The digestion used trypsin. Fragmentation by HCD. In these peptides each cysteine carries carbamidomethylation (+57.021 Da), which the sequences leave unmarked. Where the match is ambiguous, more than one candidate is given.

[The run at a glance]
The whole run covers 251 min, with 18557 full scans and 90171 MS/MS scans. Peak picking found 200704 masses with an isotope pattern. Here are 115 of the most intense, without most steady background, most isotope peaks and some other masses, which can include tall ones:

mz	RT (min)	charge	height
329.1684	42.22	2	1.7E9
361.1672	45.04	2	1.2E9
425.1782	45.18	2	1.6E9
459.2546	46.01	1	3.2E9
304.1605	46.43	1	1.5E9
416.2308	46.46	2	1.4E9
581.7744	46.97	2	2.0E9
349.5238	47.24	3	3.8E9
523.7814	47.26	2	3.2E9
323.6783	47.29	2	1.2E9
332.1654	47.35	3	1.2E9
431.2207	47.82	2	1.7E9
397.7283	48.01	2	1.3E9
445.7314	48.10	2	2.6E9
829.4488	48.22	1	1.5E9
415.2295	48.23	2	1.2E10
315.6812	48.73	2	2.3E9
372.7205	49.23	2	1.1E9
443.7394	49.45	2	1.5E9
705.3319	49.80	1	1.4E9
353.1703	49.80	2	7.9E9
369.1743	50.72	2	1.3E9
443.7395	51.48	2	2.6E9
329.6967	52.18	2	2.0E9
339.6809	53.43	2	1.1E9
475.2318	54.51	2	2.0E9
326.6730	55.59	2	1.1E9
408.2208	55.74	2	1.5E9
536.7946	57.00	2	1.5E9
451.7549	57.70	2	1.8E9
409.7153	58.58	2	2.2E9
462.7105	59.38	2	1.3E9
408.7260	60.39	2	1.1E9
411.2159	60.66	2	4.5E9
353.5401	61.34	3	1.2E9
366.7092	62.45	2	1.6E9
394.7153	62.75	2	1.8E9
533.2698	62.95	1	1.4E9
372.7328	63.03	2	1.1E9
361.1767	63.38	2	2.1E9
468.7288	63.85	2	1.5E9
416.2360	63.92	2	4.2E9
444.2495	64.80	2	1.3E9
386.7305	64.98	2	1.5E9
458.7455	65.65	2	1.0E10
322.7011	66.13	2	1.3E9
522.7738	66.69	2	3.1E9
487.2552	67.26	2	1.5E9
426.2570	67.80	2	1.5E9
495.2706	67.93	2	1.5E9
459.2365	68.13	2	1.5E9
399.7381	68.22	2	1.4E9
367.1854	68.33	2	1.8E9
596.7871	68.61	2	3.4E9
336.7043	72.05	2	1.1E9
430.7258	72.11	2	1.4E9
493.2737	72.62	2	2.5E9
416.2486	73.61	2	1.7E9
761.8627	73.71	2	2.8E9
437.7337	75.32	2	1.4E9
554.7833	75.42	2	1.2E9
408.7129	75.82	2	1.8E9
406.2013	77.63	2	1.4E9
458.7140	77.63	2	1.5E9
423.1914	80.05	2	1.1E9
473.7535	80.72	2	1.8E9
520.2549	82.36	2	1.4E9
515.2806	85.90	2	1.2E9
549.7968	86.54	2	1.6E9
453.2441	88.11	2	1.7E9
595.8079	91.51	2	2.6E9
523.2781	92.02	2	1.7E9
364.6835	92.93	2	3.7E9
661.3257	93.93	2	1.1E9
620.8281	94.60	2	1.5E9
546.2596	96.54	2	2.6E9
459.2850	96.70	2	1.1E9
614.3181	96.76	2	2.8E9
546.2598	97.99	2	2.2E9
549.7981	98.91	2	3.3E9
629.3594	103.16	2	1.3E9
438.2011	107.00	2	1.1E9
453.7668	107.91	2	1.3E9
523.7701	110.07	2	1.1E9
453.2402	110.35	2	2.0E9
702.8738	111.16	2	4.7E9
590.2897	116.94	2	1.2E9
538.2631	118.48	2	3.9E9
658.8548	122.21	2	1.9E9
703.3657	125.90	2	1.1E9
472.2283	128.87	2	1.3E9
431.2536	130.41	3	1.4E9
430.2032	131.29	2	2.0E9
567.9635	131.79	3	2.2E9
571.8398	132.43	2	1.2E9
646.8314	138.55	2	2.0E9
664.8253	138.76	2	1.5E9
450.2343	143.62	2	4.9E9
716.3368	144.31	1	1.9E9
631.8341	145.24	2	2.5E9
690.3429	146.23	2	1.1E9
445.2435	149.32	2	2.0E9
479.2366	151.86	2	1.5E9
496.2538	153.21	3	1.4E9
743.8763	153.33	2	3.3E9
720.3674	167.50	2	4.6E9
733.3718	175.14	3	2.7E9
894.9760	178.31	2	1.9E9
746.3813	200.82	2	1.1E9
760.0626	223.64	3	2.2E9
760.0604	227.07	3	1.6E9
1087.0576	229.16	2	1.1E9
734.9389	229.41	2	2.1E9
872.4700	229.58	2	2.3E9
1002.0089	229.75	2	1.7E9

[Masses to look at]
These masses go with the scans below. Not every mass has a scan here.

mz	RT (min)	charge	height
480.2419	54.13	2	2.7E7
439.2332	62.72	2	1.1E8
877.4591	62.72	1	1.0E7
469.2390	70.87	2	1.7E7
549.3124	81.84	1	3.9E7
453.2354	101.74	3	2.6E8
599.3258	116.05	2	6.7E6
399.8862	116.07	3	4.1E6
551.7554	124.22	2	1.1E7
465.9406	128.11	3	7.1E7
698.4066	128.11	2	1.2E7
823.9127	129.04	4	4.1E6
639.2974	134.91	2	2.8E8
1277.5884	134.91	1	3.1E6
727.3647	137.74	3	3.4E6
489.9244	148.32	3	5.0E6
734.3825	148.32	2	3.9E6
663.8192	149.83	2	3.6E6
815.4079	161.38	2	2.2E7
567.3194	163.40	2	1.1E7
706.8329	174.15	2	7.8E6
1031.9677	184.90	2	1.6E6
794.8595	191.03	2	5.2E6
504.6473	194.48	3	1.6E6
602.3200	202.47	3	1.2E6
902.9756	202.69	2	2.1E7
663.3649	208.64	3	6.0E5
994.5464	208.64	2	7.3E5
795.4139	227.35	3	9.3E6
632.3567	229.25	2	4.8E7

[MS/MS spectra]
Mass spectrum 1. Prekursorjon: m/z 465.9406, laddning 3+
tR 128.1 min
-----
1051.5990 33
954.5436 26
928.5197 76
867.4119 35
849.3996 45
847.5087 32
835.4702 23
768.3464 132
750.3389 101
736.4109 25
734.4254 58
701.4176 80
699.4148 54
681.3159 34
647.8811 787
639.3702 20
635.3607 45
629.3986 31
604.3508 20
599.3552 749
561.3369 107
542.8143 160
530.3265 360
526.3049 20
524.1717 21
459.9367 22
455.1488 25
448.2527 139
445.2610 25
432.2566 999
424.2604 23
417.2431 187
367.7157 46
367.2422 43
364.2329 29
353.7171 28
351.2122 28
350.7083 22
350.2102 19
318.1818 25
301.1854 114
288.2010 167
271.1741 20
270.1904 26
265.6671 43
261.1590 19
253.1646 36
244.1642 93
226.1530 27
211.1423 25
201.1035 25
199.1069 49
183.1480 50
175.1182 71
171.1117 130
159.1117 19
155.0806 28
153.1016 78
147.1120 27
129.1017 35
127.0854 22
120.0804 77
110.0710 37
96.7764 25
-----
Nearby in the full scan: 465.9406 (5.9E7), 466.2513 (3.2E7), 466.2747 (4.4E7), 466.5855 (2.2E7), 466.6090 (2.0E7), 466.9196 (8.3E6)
Likeliest peptide: TPLRPGGGVIFGPK
Probability: 99%
Fragment matches: 147.11 y1, 244.16 y2, 301.19 y3, 448.25 y4, 561.34 y5, 928.52 y10, 542.81 y11++, 599.36 y12++, 647.88 y13++, 432.26 y13+++, 199.11 b2, 736.41 b8, 835.47 b9, 129.10 y1-H2O, 226.15 y2-H2O, 639.37 y13-NH3++, 604.35 b6-H2O, 171.11 a2, 459.94 prec-H2O+++, 127.09 int PG-CO, 155.08 int PG, 183.15 int PL-CO, 211.14 int PL, 261.16 int IF, 270.19 int LR, 318.18 int IFG, 367.24 int PLR, 120.08 F immonium

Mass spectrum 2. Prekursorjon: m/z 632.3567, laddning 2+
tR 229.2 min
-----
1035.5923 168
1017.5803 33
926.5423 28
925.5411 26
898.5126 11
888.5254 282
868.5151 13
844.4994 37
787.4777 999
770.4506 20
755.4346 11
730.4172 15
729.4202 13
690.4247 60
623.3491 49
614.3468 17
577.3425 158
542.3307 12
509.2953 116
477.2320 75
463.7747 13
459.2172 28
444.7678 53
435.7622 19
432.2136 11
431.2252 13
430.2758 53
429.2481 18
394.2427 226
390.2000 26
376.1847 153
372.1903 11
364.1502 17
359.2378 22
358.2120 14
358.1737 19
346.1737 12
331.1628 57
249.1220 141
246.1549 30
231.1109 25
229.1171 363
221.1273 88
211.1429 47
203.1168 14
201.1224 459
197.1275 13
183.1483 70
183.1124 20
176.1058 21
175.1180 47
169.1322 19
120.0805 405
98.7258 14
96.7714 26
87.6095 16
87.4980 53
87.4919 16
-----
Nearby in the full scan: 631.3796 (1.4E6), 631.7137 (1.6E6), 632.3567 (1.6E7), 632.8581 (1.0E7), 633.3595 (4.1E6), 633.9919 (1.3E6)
Likeliest peptide: DLFTPIFAIAR
Probability: 99%
Fragment matches: 175.12 y1, 246.15 y2, 359.24 y3, 430.28 y4, 577.34 y5, 690.42 y6, 787.48 y7, 394.24 y7++, 888.53 y8, 444.77 y8++, 1035.59 y9, 229.12 b2, 376.18 b3, 477.23 b4, 770.45 y7-NH3, 435.76 y8-H2O++, 1017.58 y9-H2O, 509.30 y9-H2O++, 358.17 b3-H2O, 459.22 b4-H2O, 201.12 a2, 623.35 prec-H2O++, 183.15 int PI-CO, 211.14 int PI, 221.13 int FT-CO, 231.11 int FT-H2O, 249.12 int FT, 346.17 int FTP, 358.21 int PIF, 429.25 int PIFA, 542.33 int PIFAI, 120.08 F immonium

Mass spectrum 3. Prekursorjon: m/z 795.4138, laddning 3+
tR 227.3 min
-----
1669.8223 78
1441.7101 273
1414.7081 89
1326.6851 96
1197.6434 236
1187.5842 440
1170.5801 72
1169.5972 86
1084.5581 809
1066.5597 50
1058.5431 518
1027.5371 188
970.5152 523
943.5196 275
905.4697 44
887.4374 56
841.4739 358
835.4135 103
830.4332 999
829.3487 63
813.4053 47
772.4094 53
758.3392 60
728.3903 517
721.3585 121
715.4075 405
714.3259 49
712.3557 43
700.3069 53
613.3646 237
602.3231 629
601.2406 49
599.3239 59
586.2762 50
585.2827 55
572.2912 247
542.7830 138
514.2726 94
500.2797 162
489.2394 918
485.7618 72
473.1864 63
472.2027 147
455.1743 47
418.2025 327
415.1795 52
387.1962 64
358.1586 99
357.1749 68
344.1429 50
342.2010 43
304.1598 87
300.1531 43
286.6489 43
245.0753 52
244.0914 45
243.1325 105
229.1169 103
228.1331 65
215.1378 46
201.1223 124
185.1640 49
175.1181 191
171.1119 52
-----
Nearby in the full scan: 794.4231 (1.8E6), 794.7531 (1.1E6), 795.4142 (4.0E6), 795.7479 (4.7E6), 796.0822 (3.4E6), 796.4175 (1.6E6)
Likeliest peptide: RTEILDLEGGLEDIDLIANER
Probability: 99%
Fragment matches: 175.12 y1, 304.16 y2, 418.20 y3, 489.24 y4, 602.32 y5, 715.41 y6, 830.43 y7, 943.52 y8, 1058.54 y9, 1187.58 y10, 1414.71 y13, 387.20 b3, 500.28 b4, 613.36 b5, 728.39 b6, 841.47 b7, 970.52 b8, 485.76 b8++, 1027.54 b9, 514.27 b9++, 1084.56 b10, 542.78 b10++, 1197.64 b11, 599.32 b11++, 1326.69 b12, 1441.71 b13, 721.36 b13++, 1669.82 b15, 835.41 b15++, 813.41 y7-NH3, 712.36 b13-H2O++, 171.11 int GL, 201.12 int LD-CO, 215.14 int EI-CO, 228.13 int GGL, 229.12 int LD, 243.13 int EI, 244.09 int NE, 245.08 int ED, 300.15 int LEG, 342.20 int ILD, 344.14 int DID, 357.17 int LEGG, 358.16 int DLE, 415.18 int DLEG, 473.19 int EDID

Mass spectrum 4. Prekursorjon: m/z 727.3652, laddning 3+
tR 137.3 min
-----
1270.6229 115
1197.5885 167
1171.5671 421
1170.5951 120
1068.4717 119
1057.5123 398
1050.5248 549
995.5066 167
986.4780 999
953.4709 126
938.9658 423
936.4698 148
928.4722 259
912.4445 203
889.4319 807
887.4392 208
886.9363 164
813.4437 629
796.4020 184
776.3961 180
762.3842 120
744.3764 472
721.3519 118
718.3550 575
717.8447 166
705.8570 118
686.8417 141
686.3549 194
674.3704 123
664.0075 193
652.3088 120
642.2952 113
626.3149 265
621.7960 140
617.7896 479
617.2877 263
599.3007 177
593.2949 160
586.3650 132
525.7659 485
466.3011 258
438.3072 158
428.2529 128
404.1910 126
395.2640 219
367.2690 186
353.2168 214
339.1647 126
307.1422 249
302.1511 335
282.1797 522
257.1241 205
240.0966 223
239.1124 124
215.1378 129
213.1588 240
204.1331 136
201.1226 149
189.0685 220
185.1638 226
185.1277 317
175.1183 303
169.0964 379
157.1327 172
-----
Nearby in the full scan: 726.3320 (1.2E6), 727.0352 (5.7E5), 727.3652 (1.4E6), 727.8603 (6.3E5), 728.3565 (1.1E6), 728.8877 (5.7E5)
Likeliest peptide: GMIVGEHNRPPDLELNVCK via the M+2 peak
Probability: 90%
Fragment matches: 307.14 y2, 762.38 y6, 796.40 y13++, 889.43 y15++, 938.97 y16++, 626.31 y16+++, 995.51 y17++, 664.01 y17+++, 189.07 b2, 302.15 b3, 652.31 b12++, 886.94 b16++, 936.47 b17++, 1171.57 b11-NH3, 887.44 b16++ isotope

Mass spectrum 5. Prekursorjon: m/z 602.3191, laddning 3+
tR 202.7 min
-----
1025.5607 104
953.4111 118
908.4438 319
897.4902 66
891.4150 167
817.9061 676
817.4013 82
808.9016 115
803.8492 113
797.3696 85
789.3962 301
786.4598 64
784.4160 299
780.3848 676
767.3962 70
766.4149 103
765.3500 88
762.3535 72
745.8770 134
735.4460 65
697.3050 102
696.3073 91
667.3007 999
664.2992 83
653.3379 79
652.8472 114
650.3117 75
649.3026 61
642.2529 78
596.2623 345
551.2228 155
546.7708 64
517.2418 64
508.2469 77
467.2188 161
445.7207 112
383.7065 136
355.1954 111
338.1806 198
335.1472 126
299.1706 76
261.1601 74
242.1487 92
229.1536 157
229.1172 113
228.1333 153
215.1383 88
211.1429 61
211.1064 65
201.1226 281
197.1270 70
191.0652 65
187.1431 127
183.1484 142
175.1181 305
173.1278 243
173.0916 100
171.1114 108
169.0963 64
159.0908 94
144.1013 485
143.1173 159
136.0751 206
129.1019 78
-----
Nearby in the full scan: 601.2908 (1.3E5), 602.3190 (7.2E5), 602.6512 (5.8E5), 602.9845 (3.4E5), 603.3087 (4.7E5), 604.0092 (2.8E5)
Likeliest peptide: VQGLDLTGLQIAEEYR
Probability: 99%
Fragment matches: 175.12 y1, 338.18 y2, 467.22 y3, 596.26 y4, 667.30 y5, 780.38 y6, 908.44 y7, 228.13 b2, 784.42 b8, 1025.56 b10, 891.42 y7-NH3, 445.72 y7-H2O++, 211.11 b2-NH3, 767.40 b8-NH3, 143.12 int GL-CO, 171.11 int GL, 187.14 int LT-CO, 197.13 int LT-H2O, 201.12 int LD-CO, 215.14 int LT, 229.12 int LD, 242.15 int LQ, 299.17 int QGL, 136.08 Y immonium

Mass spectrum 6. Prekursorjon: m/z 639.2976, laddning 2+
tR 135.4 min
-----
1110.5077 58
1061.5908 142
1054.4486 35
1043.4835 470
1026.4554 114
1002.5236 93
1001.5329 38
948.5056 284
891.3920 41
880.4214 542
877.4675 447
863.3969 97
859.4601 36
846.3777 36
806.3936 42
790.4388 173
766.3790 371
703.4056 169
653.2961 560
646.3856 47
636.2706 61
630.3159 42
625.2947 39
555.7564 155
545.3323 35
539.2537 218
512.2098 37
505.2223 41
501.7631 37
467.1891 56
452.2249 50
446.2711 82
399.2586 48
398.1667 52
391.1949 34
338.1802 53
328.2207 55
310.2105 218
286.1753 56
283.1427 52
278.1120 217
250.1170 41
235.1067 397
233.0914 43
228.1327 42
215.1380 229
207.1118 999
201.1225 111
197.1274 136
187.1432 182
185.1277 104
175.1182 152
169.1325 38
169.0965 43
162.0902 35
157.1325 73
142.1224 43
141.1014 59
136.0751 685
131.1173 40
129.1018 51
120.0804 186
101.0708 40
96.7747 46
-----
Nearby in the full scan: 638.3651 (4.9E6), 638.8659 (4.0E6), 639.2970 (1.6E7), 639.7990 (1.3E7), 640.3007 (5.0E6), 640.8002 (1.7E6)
Likeliest peptide: SFYNLNSNYR
Probability: 99%
Fragment matches: 175.12 y1, 338.18 y2, 452.22 y3, 539.25 y4, 653.30 y5, 766.38 y6, 880.42 y7, 1043.48 y8, 235.11 b2, 398.17 b3, 512.21 b4, 625.29 b5, 636.27 y5-NH3, 863.40 y7-NH3, 1026.46 y8-NH3, 207.11 a2, 228.13 int NL, 250.12 int YN-CO, 278.11 int YN, 391.19 int YNL, 120.08 F immonium, 136.08 Y immonium

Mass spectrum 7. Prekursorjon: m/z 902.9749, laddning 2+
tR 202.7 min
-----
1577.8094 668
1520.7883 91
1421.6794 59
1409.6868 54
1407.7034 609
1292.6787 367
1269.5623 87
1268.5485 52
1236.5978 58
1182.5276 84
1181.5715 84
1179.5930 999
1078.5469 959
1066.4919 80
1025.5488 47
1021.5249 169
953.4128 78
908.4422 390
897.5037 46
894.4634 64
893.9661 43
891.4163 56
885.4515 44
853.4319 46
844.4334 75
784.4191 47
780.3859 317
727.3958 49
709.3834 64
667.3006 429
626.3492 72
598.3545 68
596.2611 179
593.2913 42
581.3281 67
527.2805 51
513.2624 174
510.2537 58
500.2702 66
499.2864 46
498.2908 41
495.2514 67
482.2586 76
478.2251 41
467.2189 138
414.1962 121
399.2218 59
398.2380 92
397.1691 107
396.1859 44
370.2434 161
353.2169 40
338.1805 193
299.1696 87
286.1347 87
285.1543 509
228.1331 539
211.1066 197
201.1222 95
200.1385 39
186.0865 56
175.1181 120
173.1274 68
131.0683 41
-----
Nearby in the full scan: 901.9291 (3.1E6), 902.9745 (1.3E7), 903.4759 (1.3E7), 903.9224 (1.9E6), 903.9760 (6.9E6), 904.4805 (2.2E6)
Same neutral mass as scan 5, in a different charge state and at about the same time. Recurring here: that scan's b10, y1, y2, y3, y4, y5, y6 and y7.
Likeliest peptide: VQGLDLTGLQIAEEYR
Probability: 99%
Fragment matches: 175.12 y1, 338.18 y2, 467.22 y3, 596.26 y4, 667.30 y5, 780.39 y6, 908.44 y7, 1021.52 y8, 1078.55 y9, 1179.59 y10, 1292.68 y11, 1407.70 y12, 1520.79 y13, 1577.81 y14, 853.43 y15++, 228.13 b2, 285.15 b3, 398.24 b4, 513.26 b5, 626.35 b6, 727.40 b7, 784.42 b8, 897.50 b9, 1025.55 b10, 891.42 y7-NH3, 844.43 y15-H2O++, 211.11 b2-NH3, 495.25 b5-H2O, 709.38 b7-H2O, 200.14 a2, 370.24 a4, 598.35 a6, 893.97 prec-H2O++, 894.46 prec-NH3++, 186.09 int QG, 299.17 int QGL, 399.22 int GLDL, 414.20 int QGLD

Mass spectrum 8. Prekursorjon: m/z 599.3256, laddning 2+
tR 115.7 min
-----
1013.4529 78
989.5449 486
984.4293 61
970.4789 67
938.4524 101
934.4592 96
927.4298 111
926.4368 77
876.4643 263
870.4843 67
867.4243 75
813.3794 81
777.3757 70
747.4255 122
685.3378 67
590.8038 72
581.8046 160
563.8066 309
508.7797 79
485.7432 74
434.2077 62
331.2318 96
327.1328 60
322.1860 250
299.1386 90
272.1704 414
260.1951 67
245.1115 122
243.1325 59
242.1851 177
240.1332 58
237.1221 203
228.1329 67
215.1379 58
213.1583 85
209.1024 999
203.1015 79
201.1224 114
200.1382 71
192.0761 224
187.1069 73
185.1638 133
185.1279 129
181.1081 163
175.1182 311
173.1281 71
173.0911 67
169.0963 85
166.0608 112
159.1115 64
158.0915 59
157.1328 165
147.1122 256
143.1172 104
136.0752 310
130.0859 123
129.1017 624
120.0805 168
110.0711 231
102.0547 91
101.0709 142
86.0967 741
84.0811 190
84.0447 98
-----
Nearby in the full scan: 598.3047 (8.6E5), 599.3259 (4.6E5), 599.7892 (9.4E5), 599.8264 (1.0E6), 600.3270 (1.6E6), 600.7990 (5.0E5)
Likeliest peptide: AHLESSLEALK
Probability: 99%
Fragment matches: 147.11 y1, 260.20 y2, 331.23 y3, 747.43 y7, 876.46 y8, 989.54 y9, 563.81 y10++, 209.10 b2, 322.19 b3, 867.42 b8, 434.21 b8++, 938.45 b9, 129.10 y1-H2O, 130.09 y1-NH3, 242.19 y2-H2O, 181.11 a2, 590.80 prec-NH3++, 157.13 int AL-CO, 173.13 int SL-CO, 185.13 int AL, 201.12 int SL, 215.14 int LE-CO, 243.13 int LE, 84.04 E-H2O immonium, 84.08 K-NH3 immonium, 86.10 L/I immonium, 102.05 E immonium, 110.07 H immonium

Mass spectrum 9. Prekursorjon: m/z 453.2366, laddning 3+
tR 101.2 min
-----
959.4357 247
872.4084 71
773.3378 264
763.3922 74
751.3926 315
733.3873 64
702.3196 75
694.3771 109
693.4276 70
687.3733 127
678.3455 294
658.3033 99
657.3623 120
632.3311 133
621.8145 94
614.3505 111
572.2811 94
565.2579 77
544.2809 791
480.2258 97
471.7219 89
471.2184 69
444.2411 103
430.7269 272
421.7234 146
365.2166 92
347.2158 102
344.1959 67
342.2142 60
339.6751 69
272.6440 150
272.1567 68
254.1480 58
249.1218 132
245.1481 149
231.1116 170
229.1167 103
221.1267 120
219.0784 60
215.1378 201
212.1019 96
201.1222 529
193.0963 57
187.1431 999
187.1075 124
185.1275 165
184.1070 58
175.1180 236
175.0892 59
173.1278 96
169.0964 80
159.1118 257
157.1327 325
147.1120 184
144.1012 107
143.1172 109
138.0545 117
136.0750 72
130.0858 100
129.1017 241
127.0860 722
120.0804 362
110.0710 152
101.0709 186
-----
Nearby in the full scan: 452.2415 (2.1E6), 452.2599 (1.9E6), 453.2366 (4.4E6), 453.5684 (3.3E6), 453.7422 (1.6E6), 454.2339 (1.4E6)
Likeliest peptide: TIALSVDSAESHK
Probability: 99%
Fragment matches: 147.11 y1, 658.30 y6, 773.34 y7, 872.41 y8, 959.44 y9, 480.23 y9++, 572.28 y11++, 215.14 b2, 129.10 y1-H2O, 130.09 y1-NH3, 471.22 y9-H2O++, 187.14 a2, 254.15 int ALS-H2O, 272.16 int ALS, 110.07 H immonium

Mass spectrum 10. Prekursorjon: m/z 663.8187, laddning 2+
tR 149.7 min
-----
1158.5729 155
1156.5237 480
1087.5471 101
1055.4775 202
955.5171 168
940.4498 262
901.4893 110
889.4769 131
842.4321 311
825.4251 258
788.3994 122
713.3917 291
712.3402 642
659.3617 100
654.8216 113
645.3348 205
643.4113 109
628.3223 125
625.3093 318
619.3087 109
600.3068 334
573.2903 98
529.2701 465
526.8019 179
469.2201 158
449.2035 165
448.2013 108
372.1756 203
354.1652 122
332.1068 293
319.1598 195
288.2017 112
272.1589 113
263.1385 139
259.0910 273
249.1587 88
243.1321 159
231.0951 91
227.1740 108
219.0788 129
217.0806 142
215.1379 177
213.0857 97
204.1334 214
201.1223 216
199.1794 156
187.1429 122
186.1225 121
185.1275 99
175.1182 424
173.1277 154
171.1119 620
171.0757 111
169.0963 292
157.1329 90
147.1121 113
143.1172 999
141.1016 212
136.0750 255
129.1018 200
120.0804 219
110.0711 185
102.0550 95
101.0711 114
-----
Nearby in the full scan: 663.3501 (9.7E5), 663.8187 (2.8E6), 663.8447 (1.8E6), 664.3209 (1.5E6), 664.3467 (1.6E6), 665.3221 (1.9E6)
Likeliest peptide: AVTDDLSGVMYR
Probability: 99%
Fragment matches: 175.12 y1, 469.22 y3, 625.31 y5, 712.34 y6, 825.43 y7, 940.45 y8, 1055.48 y9, 1156.52 y10, 171.11 b2, 272.16 b3, 143.12 a2, 332.11 int TDD, 136.08 Y immonium

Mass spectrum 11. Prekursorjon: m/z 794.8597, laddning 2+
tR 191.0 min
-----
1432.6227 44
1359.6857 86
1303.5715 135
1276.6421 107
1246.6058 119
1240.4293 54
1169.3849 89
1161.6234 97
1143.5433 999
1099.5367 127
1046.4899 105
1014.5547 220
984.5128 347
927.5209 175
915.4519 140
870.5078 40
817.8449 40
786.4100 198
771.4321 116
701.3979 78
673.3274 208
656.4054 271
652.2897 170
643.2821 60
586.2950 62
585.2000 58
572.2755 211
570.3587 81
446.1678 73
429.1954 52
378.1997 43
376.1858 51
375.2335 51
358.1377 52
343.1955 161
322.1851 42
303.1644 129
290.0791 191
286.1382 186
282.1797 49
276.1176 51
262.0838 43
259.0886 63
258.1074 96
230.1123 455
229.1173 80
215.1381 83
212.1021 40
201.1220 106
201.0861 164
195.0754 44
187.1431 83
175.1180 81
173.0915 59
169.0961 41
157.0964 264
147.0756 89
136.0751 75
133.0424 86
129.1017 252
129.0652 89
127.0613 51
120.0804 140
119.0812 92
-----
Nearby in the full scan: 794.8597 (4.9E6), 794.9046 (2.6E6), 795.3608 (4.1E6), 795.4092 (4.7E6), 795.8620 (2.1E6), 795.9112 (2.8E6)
Likeliest peptide: GVECPMELSTYFR
Probability: 99%
Fragment matches: 175.12 y1, 322.19 y2, 586.30 y4, 673.33 y5, 786.41 y6, 915.45 y7, 1046.49 y8, 1143.54 y9, 572.28 y9++, 1303.57 y10, 652.29 y10++, 1432.62 y11, 157.10 b2, 286.14 b3, 446.17 b4, 643.28 y10-H2O++, 129.10 a2, 201.12 int LS, 229.12 int VE, 262.08 int EC-CO, 290.08 int EC, 120.08 F immonium, 133.04 C(cam) immonium, 136.08 Y immonium

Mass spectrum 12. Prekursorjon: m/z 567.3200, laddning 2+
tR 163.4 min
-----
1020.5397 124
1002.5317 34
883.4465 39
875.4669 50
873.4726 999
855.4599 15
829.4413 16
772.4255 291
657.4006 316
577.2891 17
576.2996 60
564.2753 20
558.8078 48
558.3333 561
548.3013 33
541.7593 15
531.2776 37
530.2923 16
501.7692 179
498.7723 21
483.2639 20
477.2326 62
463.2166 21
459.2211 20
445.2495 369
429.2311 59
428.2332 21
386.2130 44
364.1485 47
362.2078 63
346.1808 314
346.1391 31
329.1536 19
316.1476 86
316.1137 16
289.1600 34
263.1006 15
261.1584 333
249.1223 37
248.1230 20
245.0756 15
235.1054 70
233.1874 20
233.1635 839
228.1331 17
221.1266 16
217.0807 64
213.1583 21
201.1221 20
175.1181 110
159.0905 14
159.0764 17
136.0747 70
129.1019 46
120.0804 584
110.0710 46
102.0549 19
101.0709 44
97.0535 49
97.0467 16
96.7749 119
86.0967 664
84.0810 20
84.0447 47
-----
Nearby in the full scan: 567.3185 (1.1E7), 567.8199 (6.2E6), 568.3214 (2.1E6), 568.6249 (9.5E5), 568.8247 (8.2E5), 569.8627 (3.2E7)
Likeliest peptide: LFTDVLVGNR
Probability: 99%
Fragment matches: 175.12 y1, 289.16 y2, 346.18 y3, 445.25 y4, 558.33 y5, 657.40 y6, 772.43 y7, 873.47 y8, 1020.54 y9, 261.16 b2, 362.21 b3, 477.23 b4, 576.30 b5, 329.15 y3-NH3, 855.46 y8-H2O, 428.23 y8-H2O++, 1002.53 y9-H2O, 501.77 y9-H2O++, 459.22 b4-H2O, 233.16 a2, 548.30 a5, 558.81 prec-NH3++, 213.16 int VL, 217.08 int TD, 221.13 int FT-CO, 249.12 int FT, 316.15 int TDV, 346.14 int FTD-H2O, 364.15 int FTD, 429.23 int TDVL, 463.22 int FTDV, 86.10 L/I immonium, 120.08 F immonium

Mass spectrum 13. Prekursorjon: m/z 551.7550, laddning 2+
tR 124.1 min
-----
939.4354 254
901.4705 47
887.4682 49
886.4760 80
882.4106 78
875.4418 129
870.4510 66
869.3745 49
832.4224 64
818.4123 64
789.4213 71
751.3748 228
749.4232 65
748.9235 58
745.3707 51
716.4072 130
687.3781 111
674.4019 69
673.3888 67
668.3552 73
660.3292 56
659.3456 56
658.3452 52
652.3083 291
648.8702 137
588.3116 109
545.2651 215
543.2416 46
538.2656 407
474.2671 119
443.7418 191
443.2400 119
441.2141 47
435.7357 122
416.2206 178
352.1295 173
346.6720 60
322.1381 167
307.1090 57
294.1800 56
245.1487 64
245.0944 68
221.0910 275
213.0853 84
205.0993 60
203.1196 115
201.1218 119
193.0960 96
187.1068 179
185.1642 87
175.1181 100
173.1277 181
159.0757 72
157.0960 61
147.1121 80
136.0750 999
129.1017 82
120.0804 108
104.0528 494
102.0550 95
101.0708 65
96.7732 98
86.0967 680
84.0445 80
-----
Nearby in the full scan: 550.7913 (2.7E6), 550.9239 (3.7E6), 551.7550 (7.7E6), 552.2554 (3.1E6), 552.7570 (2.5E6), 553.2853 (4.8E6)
Likeliest peptide: YGMVNPM(+15.99)FK
Probability: 99%
Fragment matches: 147.11 y1, 294.18 y2, 441.21 y3, 538.27 y4, 652.31 y5, 751.37 y6, 882.41 y7, 939.44 y8, 221.09 b2, 352.13 b3, 129.10 y1-H2O, 474.27 y4-CH4SO, 588.31 y5-CH4SO, 687.38 y6-CH4SO, 818.41 y7-CH4SO, 875.44 y8-CH4SO, 193.10 a2, 543.24 prec-NH3++, 245.09 int PM(+15.99), 104.05 M immonium, 120.08 F immonium, 136.08 Y immonium

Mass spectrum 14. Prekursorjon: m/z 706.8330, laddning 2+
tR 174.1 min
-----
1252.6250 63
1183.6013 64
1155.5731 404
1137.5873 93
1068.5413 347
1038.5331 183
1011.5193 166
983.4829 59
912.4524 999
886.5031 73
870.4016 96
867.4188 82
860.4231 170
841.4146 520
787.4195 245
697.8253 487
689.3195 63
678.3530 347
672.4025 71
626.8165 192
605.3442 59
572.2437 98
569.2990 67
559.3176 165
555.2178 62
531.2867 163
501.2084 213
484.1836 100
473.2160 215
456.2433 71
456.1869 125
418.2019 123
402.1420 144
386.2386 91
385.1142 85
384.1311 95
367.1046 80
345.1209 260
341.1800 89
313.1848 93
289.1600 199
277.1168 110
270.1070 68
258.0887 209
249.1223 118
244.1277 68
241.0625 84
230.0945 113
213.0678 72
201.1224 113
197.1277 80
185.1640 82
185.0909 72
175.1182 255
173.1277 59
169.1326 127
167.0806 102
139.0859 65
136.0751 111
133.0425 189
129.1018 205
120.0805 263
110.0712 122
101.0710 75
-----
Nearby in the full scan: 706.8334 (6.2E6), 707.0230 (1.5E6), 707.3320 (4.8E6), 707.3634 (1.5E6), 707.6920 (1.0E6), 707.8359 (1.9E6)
Likeliest peptide: CPSGVAYFLENR
Probability: 99%
Fragment matches: 175.12 y1, 289.16 y2, 418.20 y3, 531.29 y4, 678.35 y5, 841.41 y6, 912.45 y7, 1011.52 y8, 1068.54 y9, 1155.57 y10, 1252.63 y11, 626.82 y11++, 258.09 b2, 345.12 b3, 402.14 b4, 501.21 b5, 572.24 b6, 384.13 b4-H2O, 133.04 a1, 230.09 a2, 473.22 a5, 697.83 prec-H2O++, 167.08 int PS-H2O, 185.09 int PS, 244.13 int SGV, 341.18 int PSGV, 120.08 F immonium, 136.08 Y immonium

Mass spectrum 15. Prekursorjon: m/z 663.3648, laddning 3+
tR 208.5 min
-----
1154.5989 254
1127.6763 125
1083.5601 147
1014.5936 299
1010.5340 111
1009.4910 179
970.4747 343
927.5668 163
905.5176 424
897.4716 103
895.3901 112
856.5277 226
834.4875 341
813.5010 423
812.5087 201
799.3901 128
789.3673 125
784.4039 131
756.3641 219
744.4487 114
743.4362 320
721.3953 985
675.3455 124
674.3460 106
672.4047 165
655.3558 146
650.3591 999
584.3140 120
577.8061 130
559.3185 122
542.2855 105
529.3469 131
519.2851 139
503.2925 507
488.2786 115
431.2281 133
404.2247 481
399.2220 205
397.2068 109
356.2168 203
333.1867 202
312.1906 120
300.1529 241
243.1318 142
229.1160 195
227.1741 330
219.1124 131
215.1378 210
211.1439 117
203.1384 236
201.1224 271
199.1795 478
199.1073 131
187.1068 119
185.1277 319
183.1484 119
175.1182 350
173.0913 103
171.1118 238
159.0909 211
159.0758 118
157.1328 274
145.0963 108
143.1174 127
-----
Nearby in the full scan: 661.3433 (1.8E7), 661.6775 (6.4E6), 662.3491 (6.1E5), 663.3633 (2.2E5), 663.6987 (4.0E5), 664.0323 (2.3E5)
Likeliest peptide: LIEPTSGNTGIALAFVAASR
Probability: 99%
Fragment matches: 175.12 y1, 333.19 y3, 404.22 y4, 503.29 y5, 650.36 y6, 721.40 y7, 834.49 y8, 905.52 y9, 227.17 b2, 356.22 b3, 970.47 b10, 1083.56 b11, 1154.60 b12, 199.18 a2, 143.12 int GI-CO, 157.13 int IA-CO, 159.08 int TG, 171.11 int GI, 185.13 int IA, 199.11 int PT, 215.14 int IE-CO, 219.11 int AF, 243.13 int IE

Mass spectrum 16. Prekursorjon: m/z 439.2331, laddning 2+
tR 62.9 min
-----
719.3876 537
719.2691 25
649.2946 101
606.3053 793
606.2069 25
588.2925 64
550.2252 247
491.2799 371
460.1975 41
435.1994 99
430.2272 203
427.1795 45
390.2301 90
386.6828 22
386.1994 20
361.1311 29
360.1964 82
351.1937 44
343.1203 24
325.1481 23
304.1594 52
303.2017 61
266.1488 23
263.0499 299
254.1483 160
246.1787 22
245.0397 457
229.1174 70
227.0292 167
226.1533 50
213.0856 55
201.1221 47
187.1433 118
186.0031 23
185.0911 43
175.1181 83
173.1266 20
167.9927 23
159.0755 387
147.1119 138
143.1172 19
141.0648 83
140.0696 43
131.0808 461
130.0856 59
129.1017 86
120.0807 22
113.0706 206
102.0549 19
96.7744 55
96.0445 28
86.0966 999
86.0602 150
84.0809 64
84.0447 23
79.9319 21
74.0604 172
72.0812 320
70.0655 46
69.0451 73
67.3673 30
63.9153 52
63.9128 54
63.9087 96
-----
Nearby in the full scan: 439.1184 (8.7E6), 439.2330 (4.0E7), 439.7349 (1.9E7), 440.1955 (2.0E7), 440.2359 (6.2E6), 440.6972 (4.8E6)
Likeliest peptide: GTLDTSGVK
Probability: 99%
Fragment matches: 147.11 y1, 246.18 y2, 303.20 y3, 390.23 y4, 491.28 y5, 606.31 y6, 719.39 y7, 360.20 y7++, 159.08 b2, 129.10 y1-H2O, 130.09 y1-NH3, 588.29 y6-H2O, 351.19 y7-H2O++, 141.06 b2-H2O, 254.15 b3-H2O, 131.08 a2, 430.23 prec-H2O++, 201.12 int LD-CO, 229.12 int LD, 361.13 int DTSG, 72.08 V immonium, 74.06 T immonium, 84.08 K-NH3 immonium, 86.10 L/I immonium

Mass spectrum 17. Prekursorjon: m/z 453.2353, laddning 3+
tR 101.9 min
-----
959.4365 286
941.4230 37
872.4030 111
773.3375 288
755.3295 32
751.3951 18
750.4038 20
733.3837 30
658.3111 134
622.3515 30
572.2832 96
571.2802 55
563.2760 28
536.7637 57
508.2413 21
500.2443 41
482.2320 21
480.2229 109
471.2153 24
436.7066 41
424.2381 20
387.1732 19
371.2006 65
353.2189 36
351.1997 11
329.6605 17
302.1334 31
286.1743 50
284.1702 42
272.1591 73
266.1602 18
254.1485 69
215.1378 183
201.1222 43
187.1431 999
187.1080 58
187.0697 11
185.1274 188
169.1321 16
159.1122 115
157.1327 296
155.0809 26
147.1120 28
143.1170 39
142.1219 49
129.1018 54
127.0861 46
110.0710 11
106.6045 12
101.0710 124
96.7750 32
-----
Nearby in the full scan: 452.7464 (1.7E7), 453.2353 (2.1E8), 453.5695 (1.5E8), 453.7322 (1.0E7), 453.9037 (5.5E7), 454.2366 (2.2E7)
The same precursor as scan 9. The peaks in common include scan 9's b2, y1, y6, y7, y8, y9, y9++ and y11++.
Likeliest peptide: TIALSVDSAESHK
Probability: 99%
Fragment matches: 147.11 y1, 284.17 y2, 371.20 y3, 500.24 y4, 571.28 y5, 658.31 y6, 329.66 y6++, 773.34 y7, 387.17 y7++, 872.40 y8, 436.71 y8++, 959.44 y9, 480.22 y9++, 536.76 y10++, 572.28 y11++, 215.14 b2, 286.17 b3, 129.10 y1-H2O, 266.16 y2-H2O, 482.23 y4-H2O, 755.33 y7-H2O, 941.42 y9-H2O, 471.22 y9-H2O++, 563.28 y11-H2O++, 187.14 a2, 157.13 int IA-CO, 159.11 int SV-CO, 185.13 int IA, 187.11 int SV, 201.12 int LS, 254.15 int ALS-H2O, 272.16 int ALS, 302.13 int SVD, 110.07 H immonium

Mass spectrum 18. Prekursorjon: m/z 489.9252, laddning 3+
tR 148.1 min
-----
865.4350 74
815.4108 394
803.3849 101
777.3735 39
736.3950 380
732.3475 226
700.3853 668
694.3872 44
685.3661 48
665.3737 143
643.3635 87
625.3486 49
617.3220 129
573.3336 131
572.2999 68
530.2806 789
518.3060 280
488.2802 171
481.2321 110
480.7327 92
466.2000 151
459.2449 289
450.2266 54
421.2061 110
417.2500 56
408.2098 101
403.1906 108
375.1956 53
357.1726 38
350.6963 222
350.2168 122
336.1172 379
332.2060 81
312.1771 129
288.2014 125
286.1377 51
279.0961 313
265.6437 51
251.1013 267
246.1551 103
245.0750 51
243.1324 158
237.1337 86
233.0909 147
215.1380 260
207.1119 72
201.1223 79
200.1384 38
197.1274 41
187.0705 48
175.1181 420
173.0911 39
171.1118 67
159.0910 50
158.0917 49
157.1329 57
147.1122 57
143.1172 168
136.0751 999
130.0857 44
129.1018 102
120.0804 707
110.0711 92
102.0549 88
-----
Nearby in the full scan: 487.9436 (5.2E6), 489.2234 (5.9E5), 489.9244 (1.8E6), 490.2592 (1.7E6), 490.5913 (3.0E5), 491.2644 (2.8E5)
Likeliest peptide: HVLPAFADEAELR
Probability: 99%
Fragment matches: 175.12 y1, 288.20 y2, 488.28 y4, 617.32 y5, 732.35 y6, 803.38 y7, 237.13 b2, 350.22 b3, 518.31 b5, 665.37 b6, 158.09 y1-NH3, 332.21 b3-H2O, 102.05 E immonium, 110.07 H immonium, 120.08 F immonium

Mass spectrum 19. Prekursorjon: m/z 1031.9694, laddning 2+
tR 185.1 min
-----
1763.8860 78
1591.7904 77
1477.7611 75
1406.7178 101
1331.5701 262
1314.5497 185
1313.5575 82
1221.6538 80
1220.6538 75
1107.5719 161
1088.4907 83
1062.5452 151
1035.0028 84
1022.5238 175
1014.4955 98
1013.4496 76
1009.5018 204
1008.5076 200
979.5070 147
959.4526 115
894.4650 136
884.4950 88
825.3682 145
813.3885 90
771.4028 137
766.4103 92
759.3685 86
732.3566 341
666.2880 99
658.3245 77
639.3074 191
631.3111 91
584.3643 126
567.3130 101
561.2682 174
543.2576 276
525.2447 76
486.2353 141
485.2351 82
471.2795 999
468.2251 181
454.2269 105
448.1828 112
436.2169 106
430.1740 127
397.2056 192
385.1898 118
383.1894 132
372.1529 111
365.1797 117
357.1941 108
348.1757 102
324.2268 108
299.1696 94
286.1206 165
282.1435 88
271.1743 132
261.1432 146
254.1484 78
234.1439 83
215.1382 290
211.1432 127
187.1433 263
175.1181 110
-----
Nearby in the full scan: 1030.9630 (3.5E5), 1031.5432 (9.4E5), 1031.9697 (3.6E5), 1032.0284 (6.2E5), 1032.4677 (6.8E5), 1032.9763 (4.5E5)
Likeliest peptide: unidentified

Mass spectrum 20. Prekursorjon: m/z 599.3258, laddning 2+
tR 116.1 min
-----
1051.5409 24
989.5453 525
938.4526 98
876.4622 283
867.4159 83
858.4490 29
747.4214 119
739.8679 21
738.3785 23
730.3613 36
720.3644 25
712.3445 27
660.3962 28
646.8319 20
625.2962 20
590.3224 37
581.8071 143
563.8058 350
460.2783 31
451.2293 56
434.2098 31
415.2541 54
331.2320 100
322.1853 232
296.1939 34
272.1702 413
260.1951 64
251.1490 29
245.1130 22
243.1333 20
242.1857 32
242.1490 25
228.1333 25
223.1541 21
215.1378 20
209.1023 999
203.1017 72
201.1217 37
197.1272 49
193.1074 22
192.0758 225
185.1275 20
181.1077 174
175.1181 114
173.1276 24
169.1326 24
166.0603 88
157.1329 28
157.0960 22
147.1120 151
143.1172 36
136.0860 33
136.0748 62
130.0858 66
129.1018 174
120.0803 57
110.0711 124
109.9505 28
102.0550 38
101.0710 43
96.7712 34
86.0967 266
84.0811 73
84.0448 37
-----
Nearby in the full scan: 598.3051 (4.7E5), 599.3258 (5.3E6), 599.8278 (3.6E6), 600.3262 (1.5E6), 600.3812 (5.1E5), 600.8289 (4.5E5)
The same precursor as scan 8 and at about the same time. The peaks in common include scan 8's b9, y1, y2, y3, y7, y8, y9 and y10++.
Likeliest peptide: AHLESSLEALK
Probability: 99%
Fragment matches: 147.11 y1, 260.20 y2, 331.23 y3, 460.28 y4, 747.42 y7, 876.46 y8, 989.55 y9, 563.81 y10++, 209.10 b2, 322.19 b3, 451.23 b4, 625.30 b6, 738.38 b7, 867.42 b8, 434.21 b8++, 938.45 b9, 1051.54 b10, 129.10 y1-H2O, 130.09 y1-NH3, 242.19 y2-H2O, 858.45 y8-H2O, 720.36 b7-H2O, 181.11 a2, 590.32 prec-H2O++, 157.13 int AL-CO, 173.13 int SL-CO, 185.13 int AL, 201.12 int SL, 215.14 int LE-CO, 223.15 int HL-CO, 243.13 int LE, 251.15 int HL, 84.04 E-H2O immonium, 84.08 K-NH3 immonium, 86.10 L/I immonium, 102.06 E immonium, 110.07 H immonium

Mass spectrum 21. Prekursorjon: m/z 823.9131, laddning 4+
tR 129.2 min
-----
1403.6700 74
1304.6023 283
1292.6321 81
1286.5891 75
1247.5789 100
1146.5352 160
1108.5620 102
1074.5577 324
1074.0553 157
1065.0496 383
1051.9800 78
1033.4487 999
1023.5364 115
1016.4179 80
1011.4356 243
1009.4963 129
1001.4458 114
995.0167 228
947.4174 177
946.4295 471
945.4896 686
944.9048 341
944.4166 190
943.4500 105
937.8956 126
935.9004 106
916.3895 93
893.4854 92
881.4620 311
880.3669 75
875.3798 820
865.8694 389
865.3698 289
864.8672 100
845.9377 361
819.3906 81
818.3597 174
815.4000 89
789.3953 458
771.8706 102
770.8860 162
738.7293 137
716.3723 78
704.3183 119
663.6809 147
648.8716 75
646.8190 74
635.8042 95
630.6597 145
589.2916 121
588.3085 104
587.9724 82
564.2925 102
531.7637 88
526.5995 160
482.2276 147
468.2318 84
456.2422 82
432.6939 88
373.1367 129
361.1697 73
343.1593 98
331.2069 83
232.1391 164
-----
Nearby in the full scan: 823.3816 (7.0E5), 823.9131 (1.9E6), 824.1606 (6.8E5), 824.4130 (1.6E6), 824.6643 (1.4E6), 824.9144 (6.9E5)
Likeliest peptide: GKIEEHAKPISDSNAIAQVGTISAGNDEEVGR
Probability: 99%
Fragment matches: 232.14 y2, 331.21 y3, 589.29 y5, 704.32 y6, 818.36 y7, 875.38 y8, 1033.45 y10, 1146.54 y11, 1247.58 y12, 1304.60 y13, 1403.67 y14, 893.49 b8, 789.40 b15++, 526.60 b15+++, 845.94 b16++, 564.29 b16+++, 881.46 b17++, 587.97 b17+++, 945.49 b18++, 630.66 b18+++, 995.02 b19++, 663.68 b19+++, 1023.54 b20++, 1074.06 b21++, 716.37 b21+++, 1016.42 y10-NH3, 1286.59 y13-H2O, 1065.05 b21-H2O++, 588.31 b17+++ isotope, 1074.56 b21++ isotope

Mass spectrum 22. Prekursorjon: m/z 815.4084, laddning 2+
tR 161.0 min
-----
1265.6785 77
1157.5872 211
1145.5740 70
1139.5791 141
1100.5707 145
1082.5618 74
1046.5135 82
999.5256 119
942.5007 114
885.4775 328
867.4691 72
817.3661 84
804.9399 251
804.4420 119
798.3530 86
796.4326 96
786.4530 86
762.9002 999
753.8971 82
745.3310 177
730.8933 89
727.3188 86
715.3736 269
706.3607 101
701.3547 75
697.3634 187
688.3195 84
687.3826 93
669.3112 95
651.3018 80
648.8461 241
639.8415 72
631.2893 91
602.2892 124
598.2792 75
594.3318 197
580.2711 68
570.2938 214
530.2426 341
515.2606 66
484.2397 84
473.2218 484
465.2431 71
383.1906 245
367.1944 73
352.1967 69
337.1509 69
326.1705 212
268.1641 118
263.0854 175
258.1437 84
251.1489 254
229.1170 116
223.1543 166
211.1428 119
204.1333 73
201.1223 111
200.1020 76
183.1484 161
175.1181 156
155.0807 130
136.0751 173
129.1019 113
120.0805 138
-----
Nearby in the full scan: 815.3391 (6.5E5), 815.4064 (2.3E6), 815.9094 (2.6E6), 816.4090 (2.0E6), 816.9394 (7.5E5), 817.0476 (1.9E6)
Likeliest peptide: HITYSLVAGGTGPLDE
Probability: 99%
Fragment matches: 263.09 y2, 473.22 y4, 530.24 y5, 631.29 y6, 745.33 y8, 251.15 b2, 352.20 b3, 515.26 b4, 602.29 b5, 715.37 b6, 885.48 b8, 942.50 b9, 999.53 b10, 1100.57 b11, 1157.59 b12, 727.32 y8-H2O, 798.35 y9-H2O, 697.36 b6-H2O, 796.43 b7-H2O, 867.47 b8-H2O, 1082.56 b11-H2O, 1139.58 b12-H2O, 570.29 b12-H2O++, 223.15 a2, 687.38 a6, 155.08 int GP, 183.15 int PL-CO, 201.12 int SL, 211.14 int PL, 229.12 int LD, 268.16 int GPL, 326.17 int PLD, 383.19 int GPLD, 136.08 Y immonium

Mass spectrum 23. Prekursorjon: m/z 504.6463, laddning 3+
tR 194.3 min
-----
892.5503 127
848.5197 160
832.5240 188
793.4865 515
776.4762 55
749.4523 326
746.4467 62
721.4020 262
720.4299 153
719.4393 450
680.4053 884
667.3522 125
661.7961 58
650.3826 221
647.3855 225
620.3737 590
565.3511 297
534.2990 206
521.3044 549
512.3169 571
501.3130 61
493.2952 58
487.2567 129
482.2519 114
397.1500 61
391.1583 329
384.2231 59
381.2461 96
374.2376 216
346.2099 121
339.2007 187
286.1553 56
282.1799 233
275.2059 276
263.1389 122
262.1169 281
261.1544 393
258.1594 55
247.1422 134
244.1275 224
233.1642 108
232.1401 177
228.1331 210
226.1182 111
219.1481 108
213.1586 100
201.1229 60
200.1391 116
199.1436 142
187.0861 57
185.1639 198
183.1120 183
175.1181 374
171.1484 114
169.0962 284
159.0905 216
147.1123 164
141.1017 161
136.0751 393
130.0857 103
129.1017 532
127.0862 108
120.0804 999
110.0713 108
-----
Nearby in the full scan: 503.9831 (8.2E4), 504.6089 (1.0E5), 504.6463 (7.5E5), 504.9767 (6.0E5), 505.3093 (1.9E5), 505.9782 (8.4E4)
Likeliest peptide: KQVGVPALVVFLNK
Probability: 99%
Fragment matches: 147.11 y1, 261.15 y2, 374.24 y3, 521.30 y4, 620.37 y5, 719.44 y6, 832.52 y7, 512.32 b5, 680.41 b7, 793.49 b8, 892.55 b9, 129.10 y1-H2O, 130.09 y1-NH3, 244.13 y2-NH3, 120.08 b2-H2O++, 339.20 b3-NH3, 141.10 int PA-CO, 169.10 int PA, 171.15 int VV-CO, 185.16 int LV-CO, 199.14 int VV, 200.14 int QV-CO, 213.16 int LV, 219.15 int VF-CO, 228.13 int QV, 247.14 int VF, 282.18 int PAL, 346.21 int VVF, 381.25 int VPAL, 384.22 int QVGV

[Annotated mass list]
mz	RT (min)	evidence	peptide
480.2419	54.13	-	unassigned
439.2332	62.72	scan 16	GTLDTSGVK
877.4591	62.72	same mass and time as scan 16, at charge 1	GTLDTSGVK
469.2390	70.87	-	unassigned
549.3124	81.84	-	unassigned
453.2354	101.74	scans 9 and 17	TIALSVDSAESHK
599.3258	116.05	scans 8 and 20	AHLESSLEALK
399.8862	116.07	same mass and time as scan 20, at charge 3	AHLESSLEALK
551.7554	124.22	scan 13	YGMVNPM(+15.99)FK
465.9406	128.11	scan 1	TPLRPGGGVIFGPK
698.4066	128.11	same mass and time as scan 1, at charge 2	TPLRPGGGVIFGPK
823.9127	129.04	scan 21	GKIEEHAKPISDSNAIAQVGTISAGNDEEVGR
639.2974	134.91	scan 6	SFYNLNSNYR
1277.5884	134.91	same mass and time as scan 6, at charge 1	SFYNLNSNYR
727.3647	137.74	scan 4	GMIVGEHNRPPDLELNVCK via the M+2 peak
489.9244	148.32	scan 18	HVLPAFADEAELR
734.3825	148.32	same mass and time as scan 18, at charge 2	HVLPAFADEAELR
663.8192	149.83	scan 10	AVTDDLSGVMYR
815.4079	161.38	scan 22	HITYSLVAGGTGPLDE
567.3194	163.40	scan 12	LFTDVLVGNR
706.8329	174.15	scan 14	CPSGVAYFLENR
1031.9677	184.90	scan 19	unassigned
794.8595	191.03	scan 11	GVECPMELSTYFR
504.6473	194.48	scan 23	KQVGVPALVVFLNK
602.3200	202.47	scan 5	VQGLDLTGLQIAEEYR
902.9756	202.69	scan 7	VQGLDLTGLQIAEEYR
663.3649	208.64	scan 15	LIEPTSGNTGIALAFVAASR
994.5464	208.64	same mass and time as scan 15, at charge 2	LIEPTSGNTGIALAFVAASR
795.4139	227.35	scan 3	RTEILDLEGGLEDIDLIANER
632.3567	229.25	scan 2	DLFTPIFAIAR